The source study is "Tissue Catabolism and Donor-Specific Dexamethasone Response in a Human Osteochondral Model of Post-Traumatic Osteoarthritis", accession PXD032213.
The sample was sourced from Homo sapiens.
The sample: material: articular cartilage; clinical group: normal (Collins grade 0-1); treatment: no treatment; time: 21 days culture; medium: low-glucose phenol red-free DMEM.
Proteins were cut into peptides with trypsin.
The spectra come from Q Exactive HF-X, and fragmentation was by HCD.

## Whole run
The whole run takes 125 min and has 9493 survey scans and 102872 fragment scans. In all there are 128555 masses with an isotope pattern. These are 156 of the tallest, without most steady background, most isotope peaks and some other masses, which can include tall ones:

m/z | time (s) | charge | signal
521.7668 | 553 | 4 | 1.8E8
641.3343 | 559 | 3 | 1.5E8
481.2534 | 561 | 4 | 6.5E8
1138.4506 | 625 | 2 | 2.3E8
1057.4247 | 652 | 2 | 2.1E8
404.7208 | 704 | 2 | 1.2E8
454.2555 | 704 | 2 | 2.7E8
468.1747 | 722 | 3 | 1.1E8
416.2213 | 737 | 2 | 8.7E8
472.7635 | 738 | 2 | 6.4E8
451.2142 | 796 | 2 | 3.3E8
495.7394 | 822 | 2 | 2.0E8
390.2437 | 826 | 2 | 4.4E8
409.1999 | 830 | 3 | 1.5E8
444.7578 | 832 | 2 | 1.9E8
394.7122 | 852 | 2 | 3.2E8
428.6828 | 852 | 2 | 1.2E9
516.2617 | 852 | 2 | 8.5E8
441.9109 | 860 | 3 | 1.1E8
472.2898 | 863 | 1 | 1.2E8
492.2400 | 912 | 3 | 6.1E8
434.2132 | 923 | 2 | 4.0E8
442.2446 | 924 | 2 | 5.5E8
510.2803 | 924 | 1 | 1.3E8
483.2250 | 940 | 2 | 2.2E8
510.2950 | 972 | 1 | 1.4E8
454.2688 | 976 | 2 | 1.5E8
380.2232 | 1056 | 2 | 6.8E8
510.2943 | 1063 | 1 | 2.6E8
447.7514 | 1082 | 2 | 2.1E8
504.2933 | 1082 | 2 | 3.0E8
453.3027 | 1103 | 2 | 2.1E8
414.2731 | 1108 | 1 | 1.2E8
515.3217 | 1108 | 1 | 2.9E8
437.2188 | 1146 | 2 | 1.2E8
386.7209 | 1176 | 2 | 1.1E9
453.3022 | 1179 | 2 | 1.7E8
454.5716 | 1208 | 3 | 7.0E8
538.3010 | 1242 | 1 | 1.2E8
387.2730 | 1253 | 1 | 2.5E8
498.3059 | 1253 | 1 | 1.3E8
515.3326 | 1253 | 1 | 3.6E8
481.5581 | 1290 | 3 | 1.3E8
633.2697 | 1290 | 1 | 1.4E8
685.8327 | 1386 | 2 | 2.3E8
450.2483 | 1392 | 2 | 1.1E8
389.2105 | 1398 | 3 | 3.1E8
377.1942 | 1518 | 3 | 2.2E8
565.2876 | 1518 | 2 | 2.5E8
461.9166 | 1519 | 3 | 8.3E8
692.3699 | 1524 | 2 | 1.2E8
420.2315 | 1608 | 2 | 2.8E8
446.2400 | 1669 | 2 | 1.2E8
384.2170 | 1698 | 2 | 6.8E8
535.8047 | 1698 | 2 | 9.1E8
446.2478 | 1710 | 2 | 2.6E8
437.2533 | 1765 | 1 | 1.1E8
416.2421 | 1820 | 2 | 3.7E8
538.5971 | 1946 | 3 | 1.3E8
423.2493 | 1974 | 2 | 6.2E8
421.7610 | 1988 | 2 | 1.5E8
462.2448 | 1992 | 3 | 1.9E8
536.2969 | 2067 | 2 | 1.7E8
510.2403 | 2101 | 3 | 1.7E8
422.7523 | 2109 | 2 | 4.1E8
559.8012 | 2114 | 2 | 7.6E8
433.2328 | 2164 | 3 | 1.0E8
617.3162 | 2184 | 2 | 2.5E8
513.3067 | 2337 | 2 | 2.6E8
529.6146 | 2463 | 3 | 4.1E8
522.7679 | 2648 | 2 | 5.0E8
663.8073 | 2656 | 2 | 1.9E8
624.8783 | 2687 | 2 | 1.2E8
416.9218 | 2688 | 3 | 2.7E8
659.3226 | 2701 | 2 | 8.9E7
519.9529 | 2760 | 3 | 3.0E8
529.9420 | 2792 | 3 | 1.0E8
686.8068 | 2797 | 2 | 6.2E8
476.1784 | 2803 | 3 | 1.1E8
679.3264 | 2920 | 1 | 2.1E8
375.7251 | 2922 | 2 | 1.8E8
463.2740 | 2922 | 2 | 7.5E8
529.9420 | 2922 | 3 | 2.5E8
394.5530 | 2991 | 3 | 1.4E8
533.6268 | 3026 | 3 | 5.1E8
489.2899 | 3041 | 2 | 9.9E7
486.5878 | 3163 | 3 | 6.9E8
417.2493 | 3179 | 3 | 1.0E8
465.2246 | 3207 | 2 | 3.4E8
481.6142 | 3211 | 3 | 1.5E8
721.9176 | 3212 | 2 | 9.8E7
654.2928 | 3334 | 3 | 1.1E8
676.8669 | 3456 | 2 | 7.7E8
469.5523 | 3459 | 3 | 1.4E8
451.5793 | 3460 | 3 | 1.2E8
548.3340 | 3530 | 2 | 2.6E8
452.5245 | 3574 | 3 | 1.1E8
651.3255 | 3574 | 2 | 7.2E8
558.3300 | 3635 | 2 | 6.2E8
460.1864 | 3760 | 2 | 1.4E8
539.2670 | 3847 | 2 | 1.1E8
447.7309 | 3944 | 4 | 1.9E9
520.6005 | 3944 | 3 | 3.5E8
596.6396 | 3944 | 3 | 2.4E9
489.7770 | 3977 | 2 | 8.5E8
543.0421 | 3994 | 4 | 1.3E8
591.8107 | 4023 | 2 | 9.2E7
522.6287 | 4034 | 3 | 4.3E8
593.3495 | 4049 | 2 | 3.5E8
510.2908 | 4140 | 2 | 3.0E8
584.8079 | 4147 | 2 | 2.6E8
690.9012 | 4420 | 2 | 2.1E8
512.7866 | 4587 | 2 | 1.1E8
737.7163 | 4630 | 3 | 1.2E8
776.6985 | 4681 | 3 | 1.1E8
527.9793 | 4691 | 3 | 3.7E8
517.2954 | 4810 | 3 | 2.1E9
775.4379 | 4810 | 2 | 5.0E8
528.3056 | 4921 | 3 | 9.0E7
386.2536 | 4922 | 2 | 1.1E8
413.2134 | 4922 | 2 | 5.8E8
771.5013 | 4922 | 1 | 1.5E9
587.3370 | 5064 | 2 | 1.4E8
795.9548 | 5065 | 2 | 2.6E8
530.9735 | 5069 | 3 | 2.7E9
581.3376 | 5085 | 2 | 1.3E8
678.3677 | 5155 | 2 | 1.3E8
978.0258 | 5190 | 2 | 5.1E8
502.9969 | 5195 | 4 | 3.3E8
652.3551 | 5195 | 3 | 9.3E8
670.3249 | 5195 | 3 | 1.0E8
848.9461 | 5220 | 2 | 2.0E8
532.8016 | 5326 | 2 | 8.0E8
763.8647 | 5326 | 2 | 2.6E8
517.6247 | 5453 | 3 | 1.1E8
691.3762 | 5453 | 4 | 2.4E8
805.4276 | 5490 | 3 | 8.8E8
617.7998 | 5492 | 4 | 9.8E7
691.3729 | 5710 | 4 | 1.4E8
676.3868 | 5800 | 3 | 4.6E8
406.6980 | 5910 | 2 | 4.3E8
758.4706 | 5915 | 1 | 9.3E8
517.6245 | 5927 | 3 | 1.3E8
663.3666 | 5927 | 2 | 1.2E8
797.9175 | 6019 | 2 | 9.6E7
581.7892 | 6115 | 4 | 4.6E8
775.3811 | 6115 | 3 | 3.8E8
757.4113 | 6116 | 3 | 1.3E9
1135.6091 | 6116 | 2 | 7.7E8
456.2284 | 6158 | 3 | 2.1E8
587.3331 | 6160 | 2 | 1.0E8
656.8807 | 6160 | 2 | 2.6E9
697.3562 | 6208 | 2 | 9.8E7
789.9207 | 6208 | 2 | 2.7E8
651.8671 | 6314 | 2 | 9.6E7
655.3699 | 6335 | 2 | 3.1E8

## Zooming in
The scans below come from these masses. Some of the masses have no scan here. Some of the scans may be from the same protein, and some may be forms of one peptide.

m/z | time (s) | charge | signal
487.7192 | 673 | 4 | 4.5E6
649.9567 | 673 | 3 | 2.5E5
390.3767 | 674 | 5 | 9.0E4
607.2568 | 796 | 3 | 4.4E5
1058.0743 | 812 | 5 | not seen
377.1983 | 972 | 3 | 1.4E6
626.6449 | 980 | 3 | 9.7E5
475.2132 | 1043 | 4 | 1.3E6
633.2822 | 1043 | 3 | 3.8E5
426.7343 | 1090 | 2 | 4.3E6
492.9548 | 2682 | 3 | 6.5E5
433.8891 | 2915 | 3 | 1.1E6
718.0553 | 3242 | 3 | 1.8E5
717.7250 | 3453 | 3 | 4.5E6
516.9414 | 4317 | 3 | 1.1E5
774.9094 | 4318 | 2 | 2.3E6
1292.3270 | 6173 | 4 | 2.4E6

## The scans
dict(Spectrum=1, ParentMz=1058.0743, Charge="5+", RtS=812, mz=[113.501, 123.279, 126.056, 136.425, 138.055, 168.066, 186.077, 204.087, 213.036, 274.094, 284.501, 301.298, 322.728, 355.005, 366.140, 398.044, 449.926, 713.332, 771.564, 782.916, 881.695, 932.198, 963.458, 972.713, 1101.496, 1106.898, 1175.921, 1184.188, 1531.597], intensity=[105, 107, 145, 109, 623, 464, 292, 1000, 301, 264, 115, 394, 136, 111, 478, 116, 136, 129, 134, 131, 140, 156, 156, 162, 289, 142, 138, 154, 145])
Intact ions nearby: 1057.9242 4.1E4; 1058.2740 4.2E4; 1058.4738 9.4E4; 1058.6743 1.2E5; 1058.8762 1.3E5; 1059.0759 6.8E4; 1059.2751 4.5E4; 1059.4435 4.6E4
Best candidate: no peptide assigned

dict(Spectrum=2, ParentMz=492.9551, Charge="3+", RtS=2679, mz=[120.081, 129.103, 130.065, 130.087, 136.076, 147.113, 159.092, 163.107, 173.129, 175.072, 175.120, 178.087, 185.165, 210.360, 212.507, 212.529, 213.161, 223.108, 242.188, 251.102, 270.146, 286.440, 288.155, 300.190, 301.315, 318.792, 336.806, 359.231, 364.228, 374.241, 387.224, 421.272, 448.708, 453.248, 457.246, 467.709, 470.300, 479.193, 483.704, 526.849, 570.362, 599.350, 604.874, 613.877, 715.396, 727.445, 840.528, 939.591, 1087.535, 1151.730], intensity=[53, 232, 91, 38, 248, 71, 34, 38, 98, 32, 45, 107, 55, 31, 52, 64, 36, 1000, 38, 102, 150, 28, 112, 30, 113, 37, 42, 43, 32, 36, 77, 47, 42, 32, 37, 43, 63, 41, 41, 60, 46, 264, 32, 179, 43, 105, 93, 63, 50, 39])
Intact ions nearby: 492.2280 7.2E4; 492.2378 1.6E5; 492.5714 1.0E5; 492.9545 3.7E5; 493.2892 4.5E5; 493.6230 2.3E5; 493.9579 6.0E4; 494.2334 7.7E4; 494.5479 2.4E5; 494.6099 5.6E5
Best candidate: SYSSIVLKPQNIK (confidence 99%)
Protein: Extracellular matrix protein 2 (ECM2, O94769)
Fragment matches:
129.103	y1-H2O+
130.087	y1-NH3+
136.076	Y immonium
147.113	y1+
175.072	int SS
185.165	int IV-CO
213.161	int IV
223.108	a2+
242.188	y2-H2O+
251.102	b2+
270.146	int SSI-H2O
288.155	int SSI
300.190	int SIV
364.228	y6++
374.241	y3+
387.224	int SSIV
453.248	int PQNI
470.300	y8++
526.849	y9++
570.362	y10++
599.350	y5+
604.874	y11-H2O++
613.877	y11++
727.445	y6+
840.528	y7+
939.591	y8+

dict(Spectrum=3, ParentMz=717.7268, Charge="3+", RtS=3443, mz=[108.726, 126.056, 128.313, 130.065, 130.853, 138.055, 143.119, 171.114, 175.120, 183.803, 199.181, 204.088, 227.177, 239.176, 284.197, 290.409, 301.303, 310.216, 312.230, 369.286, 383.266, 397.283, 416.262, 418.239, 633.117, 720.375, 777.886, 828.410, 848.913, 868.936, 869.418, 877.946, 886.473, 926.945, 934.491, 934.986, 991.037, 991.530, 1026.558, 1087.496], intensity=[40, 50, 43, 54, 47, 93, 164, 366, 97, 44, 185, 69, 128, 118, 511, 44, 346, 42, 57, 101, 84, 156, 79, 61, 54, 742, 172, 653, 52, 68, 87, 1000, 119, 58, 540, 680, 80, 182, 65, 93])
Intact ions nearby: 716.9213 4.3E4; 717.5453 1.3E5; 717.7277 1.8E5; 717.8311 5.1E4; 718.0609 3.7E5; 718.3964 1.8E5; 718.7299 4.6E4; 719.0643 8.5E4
Best candidate: VAIIVTDGRPQDQVNEVAAR (confidence 99%)
Protein: Matrilin-3 (MATN3, O15232)
Fragment matches:
143.119	a2+
171.114	b2+
175.120	y1+
199.181	int II-CO
227.177	int II
284.197	b3+
369.286	a4+
397.283	b4+
416.262	y4+
720.375	y13++
777.886	y14++
828.410	y15++
868.936	y16-H2O++
877.946	y16++
886.473	y8+
934.491	y17++
934.986	y17++ 13C
991.037	y18++
991.530	y18++ 13C
1026.558	y19++

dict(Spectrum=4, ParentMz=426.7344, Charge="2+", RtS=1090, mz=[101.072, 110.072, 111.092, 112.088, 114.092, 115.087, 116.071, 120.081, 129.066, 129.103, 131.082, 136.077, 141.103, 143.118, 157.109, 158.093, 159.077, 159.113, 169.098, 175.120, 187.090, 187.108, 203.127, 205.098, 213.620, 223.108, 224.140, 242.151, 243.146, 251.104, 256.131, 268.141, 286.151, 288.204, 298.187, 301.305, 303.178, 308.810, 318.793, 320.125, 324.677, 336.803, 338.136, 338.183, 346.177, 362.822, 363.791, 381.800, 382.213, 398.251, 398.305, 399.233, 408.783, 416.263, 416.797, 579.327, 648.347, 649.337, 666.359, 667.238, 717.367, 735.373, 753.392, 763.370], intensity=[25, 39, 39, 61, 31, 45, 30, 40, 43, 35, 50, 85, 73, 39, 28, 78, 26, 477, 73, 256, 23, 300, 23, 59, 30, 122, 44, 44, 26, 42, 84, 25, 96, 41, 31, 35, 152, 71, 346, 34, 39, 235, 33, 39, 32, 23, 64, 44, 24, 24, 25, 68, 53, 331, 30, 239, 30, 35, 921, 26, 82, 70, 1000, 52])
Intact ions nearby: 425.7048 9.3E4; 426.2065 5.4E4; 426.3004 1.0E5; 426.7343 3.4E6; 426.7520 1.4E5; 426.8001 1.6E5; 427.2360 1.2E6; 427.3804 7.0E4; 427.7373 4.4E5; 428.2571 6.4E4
Best candidate: VSSYLQR (confidence 99%)
Protein: Matrilin-3 (MATN3, O15232)
Fragment matches:
101.072	Q immonium
112.088	R-NH3 immonium
136.077	Y immonium
157.109	y1-H2O+
158.093	y1-NH3+
159.113	a2+
169.098	b2-H2O+
175.120	y1+
187.108	b2+
223.108	int SY-CO
242.151	int LQ
251.104	int SY
256.131	b3-H2O+
286.151	y2-NH3+
303.178	y2+
320.125	int SSY-H2O
324.677	y5-H2O++
338.136	int SSY
398.251	y3-H2O+
399.233	y3-NH3+
416.263	y3+
579.327	y4+
648.347	y5-H2O+
649.337	y5-NH3+
666.359	y5+
753.392	y6+

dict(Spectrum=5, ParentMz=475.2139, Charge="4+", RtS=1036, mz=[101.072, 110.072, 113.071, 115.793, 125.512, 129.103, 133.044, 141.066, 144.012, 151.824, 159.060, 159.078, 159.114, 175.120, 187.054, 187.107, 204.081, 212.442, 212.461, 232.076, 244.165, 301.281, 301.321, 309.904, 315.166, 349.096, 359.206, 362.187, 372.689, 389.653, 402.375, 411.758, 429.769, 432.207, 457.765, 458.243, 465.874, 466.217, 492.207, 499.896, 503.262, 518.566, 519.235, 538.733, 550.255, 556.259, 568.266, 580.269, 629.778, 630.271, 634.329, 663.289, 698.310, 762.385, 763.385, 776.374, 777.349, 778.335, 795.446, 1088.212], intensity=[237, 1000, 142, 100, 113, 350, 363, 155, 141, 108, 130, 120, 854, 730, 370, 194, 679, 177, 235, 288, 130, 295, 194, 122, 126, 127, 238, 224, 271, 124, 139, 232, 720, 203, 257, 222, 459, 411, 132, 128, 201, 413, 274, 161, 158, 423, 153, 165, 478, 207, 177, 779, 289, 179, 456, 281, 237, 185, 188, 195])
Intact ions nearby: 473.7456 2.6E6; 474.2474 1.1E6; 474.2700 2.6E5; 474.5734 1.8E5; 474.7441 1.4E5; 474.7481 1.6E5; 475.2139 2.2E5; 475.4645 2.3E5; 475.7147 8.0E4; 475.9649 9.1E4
Best candidate: C[Carbamidomethyl]ALGTHGC[Carbamidomethyl]QHIC[Carbamidomethyl]VNDR (confidence 99%)
Protein: Matrilin-3 (MATN3, O15232)
Fragment matches:
101.072	Q immonium
110.072	H immonium
133.044	a1+
175.120	y1+
204.081	a2+
232.076	b2+
465.874	y11+++
503.262	y4+
518.566	y13+++
556.259	y14+++
629.778	y10++
663.289	y5+
698.310	y11++
776.374	y6+
777.349	y13++

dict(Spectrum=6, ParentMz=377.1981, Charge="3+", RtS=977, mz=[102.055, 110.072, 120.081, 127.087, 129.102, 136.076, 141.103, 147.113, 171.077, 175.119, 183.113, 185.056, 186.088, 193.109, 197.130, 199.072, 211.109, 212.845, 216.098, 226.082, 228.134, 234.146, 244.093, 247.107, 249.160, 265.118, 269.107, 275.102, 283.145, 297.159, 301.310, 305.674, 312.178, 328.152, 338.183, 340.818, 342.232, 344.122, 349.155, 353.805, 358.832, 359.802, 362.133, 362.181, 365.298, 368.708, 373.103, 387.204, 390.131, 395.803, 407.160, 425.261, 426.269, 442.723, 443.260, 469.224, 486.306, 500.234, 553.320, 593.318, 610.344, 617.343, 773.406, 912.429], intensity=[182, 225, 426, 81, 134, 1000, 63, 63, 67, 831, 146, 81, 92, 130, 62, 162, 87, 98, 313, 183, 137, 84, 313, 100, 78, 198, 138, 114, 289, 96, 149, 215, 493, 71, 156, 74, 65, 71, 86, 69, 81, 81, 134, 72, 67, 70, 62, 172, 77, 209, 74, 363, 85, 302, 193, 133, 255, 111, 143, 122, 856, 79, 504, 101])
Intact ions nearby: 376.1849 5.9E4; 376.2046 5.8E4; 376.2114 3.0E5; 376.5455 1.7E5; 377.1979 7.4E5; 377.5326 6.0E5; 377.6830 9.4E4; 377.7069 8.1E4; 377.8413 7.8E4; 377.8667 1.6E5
Best candidate: INEYGQIHR (confidence 99%)
Protein: Matrilin-3 (MATN3, O15232)
Fragment matches:
102.055	E immonium
110.072	H immonium
136.076	Y immonium
175.119	y1+
186.088	int GQ
211.109	b2-NH3+
216.098	int NE-CO
226.082	int NE-H2O
228.134	b2+
244.093	int NE
297.159	y5-NH3++
305.674	y5++
312.178	y2+
387.204	y6++
425.261	y3+
442.723	y7-H2O++
469.224	b8-H2O++
500.234	y8-NH3++
553.320	y4+
593.318	y5-NH3+
610.344	y5+
773.406	y6+

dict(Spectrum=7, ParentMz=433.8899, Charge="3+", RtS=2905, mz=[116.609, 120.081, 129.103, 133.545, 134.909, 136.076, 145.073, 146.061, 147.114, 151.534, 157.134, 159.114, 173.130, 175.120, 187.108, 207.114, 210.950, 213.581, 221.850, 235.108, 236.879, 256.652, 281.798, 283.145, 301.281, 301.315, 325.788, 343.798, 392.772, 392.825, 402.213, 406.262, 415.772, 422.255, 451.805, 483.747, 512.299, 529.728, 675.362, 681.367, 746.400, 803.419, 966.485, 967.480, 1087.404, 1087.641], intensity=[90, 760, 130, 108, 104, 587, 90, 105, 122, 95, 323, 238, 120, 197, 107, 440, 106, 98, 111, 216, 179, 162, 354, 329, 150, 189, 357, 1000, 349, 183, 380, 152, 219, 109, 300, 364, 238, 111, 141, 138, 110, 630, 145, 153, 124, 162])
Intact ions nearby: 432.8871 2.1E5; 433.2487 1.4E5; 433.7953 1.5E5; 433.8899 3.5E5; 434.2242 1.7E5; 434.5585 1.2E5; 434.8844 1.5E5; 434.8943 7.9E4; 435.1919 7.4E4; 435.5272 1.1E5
Best candidate: VSFYGAYHSLR (confidence 99%)
Protein: Extracellular matrix protein 2 (ECM2, O94769)
Fragment matches:
120.081	F immonium
136.076	Y immonium
159.114	a2+
175.120	y1+
187.108	b2+
256.652	y4++
402.213	y7++
483.747	y8++
512.299	y4+
675.362	y5+
746.400	y6+
803.419	y7+
966.485	y8+
967.480	y8+ 13C

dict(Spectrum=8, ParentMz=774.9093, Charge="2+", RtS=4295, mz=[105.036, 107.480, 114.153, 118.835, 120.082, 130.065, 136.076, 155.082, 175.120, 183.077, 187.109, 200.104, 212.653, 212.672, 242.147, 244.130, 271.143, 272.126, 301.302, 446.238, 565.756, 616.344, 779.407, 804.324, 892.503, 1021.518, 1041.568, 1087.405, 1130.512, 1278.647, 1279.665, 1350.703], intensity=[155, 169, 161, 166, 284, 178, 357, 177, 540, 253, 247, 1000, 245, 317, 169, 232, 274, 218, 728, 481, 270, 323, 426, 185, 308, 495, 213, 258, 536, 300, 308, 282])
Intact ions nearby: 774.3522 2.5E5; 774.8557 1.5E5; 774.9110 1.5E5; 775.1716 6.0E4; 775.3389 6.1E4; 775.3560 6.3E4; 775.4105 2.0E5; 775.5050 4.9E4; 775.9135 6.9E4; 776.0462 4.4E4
Best candidate: AQASGIELYAVGVDR (confidence 99%)
Protein: Matrilin-3 (MATN3, O15232)
Fragment matches:
136.076	Y immonium
175.120	y1+
183.077	b2-NH3+
200.104	b2+
271.143	b3+
272.126	int GVD
446.238	y4+
616.344	y6+
779.407	y7+

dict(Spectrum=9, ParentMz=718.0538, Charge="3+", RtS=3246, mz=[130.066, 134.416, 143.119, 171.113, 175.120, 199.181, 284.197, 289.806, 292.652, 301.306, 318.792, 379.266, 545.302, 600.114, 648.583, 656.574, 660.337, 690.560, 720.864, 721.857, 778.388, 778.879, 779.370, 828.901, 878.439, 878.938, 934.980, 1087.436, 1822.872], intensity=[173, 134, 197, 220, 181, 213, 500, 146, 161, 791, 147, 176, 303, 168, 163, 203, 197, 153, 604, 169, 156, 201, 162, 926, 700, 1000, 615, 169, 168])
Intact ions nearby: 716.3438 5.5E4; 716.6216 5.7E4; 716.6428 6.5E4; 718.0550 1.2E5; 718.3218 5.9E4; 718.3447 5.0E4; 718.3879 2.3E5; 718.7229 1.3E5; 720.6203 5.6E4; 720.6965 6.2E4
Relative to scan 3, the neutral mass is about 0.98 Da heavier. The peaks in common include that scan's b2+, b3+ and y1+. Shifted by that mass, divided by the ion's charge: scan 3's y13++ to 720.864, y14++ to 778.388, y15++ to 828.901, y16++ to 878.439, y17++ to 934.980.
Best candidate: VAIIVTDGRPQDQVN[Deamidated]EVAAR (confidence 90%)
Protein: Matrilin-3 (MATN3, O15232)
Fragment matches:
143.119	a2+
171.113	b2+
175.120	y1+
284.197	b3+
379.266	b4-H2O+
545.302	y5+
660.337	y6+
720.864	y13++
778.388	y14++
828.901	y15++
878.439	y16++
878.938	y16++ 13C
934.980	y17++

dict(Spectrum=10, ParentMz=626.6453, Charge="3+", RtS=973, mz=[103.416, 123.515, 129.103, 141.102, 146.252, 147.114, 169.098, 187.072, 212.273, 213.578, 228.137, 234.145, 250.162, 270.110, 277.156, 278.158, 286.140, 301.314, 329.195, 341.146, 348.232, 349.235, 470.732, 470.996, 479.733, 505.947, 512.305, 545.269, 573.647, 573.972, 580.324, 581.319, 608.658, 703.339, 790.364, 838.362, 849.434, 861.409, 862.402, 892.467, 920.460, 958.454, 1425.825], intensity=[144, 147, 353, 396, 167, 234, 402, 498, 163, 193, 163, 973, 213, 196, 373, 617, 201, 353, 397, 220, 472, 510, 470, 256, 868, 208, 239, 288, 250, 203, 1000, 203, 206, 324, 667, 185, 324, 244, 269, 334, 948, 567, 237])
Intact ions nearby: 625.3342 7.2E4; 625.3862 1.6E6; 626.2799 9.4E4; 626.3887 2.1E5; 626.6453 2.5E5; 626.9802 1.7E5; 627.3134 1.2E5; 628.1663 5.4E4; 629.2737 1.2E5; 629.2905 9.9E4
Best candidate: RPSPAAPDGAPASGTSEPGR (confidence 90%)
Protein: Matrilin-3 (MATN3, O15232)
Fragment matches:
270.110	int PDG
329.195	y3+
341.146	int APDG
470.732	y10-H2O++
479.733	y10++
545.269	y5+
580.324	b6+
703.339	y7+
790.364	y8+
849.434	b9+
861.409	y9+
892.467	a10+
920.460	b10+
958.454	y10+

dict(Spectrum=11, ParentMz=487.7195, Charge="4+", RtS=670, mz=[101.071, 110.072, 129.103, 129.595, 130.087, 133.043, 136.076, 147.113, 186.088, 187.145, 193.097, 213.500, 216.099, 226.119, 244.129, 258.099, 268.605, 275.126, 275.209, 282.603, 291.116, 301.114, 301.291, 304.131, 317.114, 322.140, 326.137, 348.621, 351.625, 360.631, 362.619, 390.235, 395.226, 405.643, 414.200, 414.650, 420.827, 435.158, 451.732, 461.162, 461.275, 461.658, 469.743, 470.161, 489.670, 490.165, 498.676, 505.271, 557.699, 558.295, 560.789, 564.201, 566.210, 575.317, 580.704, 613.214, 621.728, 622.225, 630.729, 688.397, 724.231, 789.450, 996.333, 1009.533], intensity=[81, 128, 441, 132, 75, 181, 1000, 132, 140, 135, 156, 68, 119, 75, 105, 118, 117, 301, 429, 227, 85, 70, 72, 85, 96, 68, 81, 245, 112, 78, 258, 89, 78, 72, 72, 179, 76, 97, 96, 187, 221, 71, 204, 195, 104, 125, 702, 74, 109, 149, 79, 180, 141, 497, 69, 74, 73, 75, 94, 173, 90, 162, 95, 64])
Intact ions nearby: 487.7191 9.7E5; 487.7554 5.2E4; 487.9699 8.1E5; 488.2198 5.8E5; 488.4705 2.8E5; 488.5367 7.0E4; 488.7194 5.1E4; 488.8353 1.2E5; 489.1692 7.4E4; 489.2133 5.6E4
Best candidate: HHC[Carbamidomethyl]EC[Carbamidomethyl]SQGYTLNADKK (confidence 99%)
Protein: Matrilin-3 (MATN3, O15232)
Fragment matches:
101.071	Q immonium
110.072	H immonium
129.103	y1-H2O+
129.595	y2-NH3++
130.087	y1-NH3+
133.043	C(cam) immonium
136.076	Y immonium
147.113	y1+
186.088	int QG
216.099	int SQ
244.129	int DK
275.126	b2+
275.209	y2+
282.603	b4++
301.114	int NAD
304.131	int GYT-H2O
322.140	int GYT
362.619	b5++
390.235	y3+
395.226	y7++
414.200	int LNAD
420.827	b10+++
435.158	b3+
461.162	b7-H2O++
461.275	y4+
470.161	b7++
489.670	b8-H2O++
490.165	b8-NH3++
498.676	b8++
505.271	y9++
558.295	y5-NH3+
560.789	y10-NH3++
564.201	b4+
575.317	y5+
621.728	b10-H2O++
622.225	b10-H2O++ 13C
630.729	b10++
688.397	y6+
724.231	b5+
789.450	y7+
1009.533	y9+

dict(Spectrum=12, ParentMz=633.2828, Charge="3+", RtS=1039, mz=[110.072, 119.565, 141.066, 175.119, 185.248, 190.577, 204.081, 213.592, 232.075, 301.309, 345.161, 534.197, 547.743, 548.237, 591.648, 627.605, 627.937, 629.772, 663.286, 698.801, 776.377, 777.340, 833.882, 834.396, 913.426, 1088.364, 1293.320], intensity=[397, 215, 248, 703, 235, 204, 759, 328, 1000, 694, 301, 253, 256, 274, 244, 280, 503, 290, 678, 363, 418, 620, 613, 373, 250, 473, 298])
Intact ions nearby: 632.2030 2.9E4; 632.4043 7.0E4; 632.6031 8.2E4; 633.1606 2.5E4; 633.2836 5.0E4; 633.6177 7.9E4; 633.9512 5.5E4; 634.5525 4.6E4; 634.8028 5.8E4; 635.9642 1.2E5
The same neutral mass as scan 5, in a different charge state and at about the same time. Recurring here: scan 5's b2+, y1+, y5+, y6+, y10++ and y13++.
Best candidate: C[Carbamidomethyl]ALGTHGC[Carbamidomethyl]QHIC[Carbamidomethyl]VNDR (confidence 90%)
Protein: Matrilin-3 (MATN3, O15232)
Fragment matches:
110.072	H immonium
175.119	y1+
204.081	a2+
232.075	b2+
345.161	b3+
627.605	prec-NH3+++
627.937	prec-NH3+++ 13C
629.772	y10++
663.286	y5+
776.377	y6+
777.340	y13++
833.882	y14++
913.426	y7+

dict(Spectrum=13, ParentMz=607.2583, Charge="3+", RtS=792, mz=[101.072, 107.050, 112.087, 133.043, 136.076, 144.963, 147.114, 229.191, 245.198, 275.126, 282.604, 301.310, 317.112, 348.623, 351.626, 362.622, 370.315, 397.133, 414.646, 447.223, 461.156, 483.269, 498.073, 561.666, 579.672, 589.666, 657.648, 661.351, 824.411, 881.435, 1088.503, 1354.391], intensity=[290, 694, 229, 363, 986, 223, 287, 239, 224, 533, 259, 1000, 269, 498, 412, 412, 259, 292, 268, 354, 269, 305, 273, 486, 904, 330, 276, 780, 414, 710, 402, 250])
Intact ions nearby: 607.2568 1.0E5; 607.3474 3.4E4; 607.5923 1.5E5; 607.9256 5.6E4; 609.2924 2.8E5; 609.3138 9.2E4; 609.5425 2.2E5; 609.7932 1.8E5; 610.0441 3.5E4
Compared with scan 11, the neutral mass is about 128.10 Da lighter. The peaks in common include that scan's b2+, b4++, b5++ and y1+. Shifted by that mass: that scan's y5+ to 447.223 (y4+ here), y7+ to 661.351 (y6+ here), y9+ to 881.435 (y8+ here).
Best candidate: HHC[Carbamidomethyl]EC[Carbamidomethyl]SQGYTLNADK (confidence 99%)
Protein: Matrilin-3 (MATN3, O15232)
Fragment matches:
101.072	Q immonium
133.043	C(cam) immonium
136.076	Y immonium
147.114	y1+
275.126	b2+
282.604	b4++
362.622	b5++
397.133	b6-H2O++
447.223	y4+
461.156	b7-H2O++
661.351	y6+
824.411	y7+
881.435	y8+

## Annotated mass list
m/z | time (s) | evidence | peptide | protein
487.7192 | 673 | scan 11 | HHC[Carbamidomethyl]EC[Carbamidomethyl]SQGYTLNADKK | MATN3
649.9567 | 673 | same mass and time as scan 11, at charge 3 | HHC[Carbamidomethyl]EC[Carbamidomethyl]SQGYTLNADKK | MATN3
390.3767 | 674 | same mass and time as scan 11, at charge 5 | HHC[Carbamidomethyl]EC[Carbamidomethyl]SQGYTLNADKK | MATN3
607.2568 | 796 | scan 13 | HHC[Carbamidomethyl]EC[Carbamidomethyl]SQGYTLNADK | MATN3
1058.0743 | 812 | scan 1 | not assigned | -
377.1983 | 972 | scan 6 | INEYGQIHR | MATN3
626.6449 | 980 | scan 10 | RPSPAAPDGAPASGTSEPGR | MATN3
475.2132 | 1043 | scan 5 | C[Carbamidomethyl]ALGTHGC[Carbamidomethyl]QHIC[Carbamidomethyl]VNDR | MATN3
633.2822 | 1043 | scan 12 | C[Carbamidomethyl]ALGTHGC[Carbamidomethyl]QHIC[Carbamidomethyl]VNDR | MATN3
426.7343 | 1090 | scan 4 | VSSYLQR | MATN3
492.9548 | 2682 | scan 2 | SYSSIVLKPQNIK | ECM2
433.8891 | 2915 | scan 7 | VSFYGAYHSLR | ECM2
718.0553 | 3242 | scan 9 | VAIIVTDGRPQDQVN[Deamidated]EVAAR | MATN3
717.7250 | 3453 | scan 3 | VAIIVTDGRPQDQVNEVAAR | MATN3
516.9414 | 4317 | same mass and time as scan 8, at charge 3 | AQASGIELYAVGVDR | MATN3
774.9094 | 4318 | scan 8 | AQASGIELYAVGVDR | MATN3
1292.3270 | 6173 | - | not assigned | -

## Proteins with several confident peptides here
- Scans 2 and 7: 2 peptides of Extracellular matrix protein 2 (ECM2, O94769). These scans cover residues 601-611 and 687-699 of its 699 residues.
- Scans 3, 4, 5, 6, 8, 9, 10, 11, 12 and 13: 8 peptides of Matrilin-3 (MATN3, O15232). These scans cover residues 51-70, 190-224, 287-302, 352-367, 458-464 and 478-486 of its 486 residues.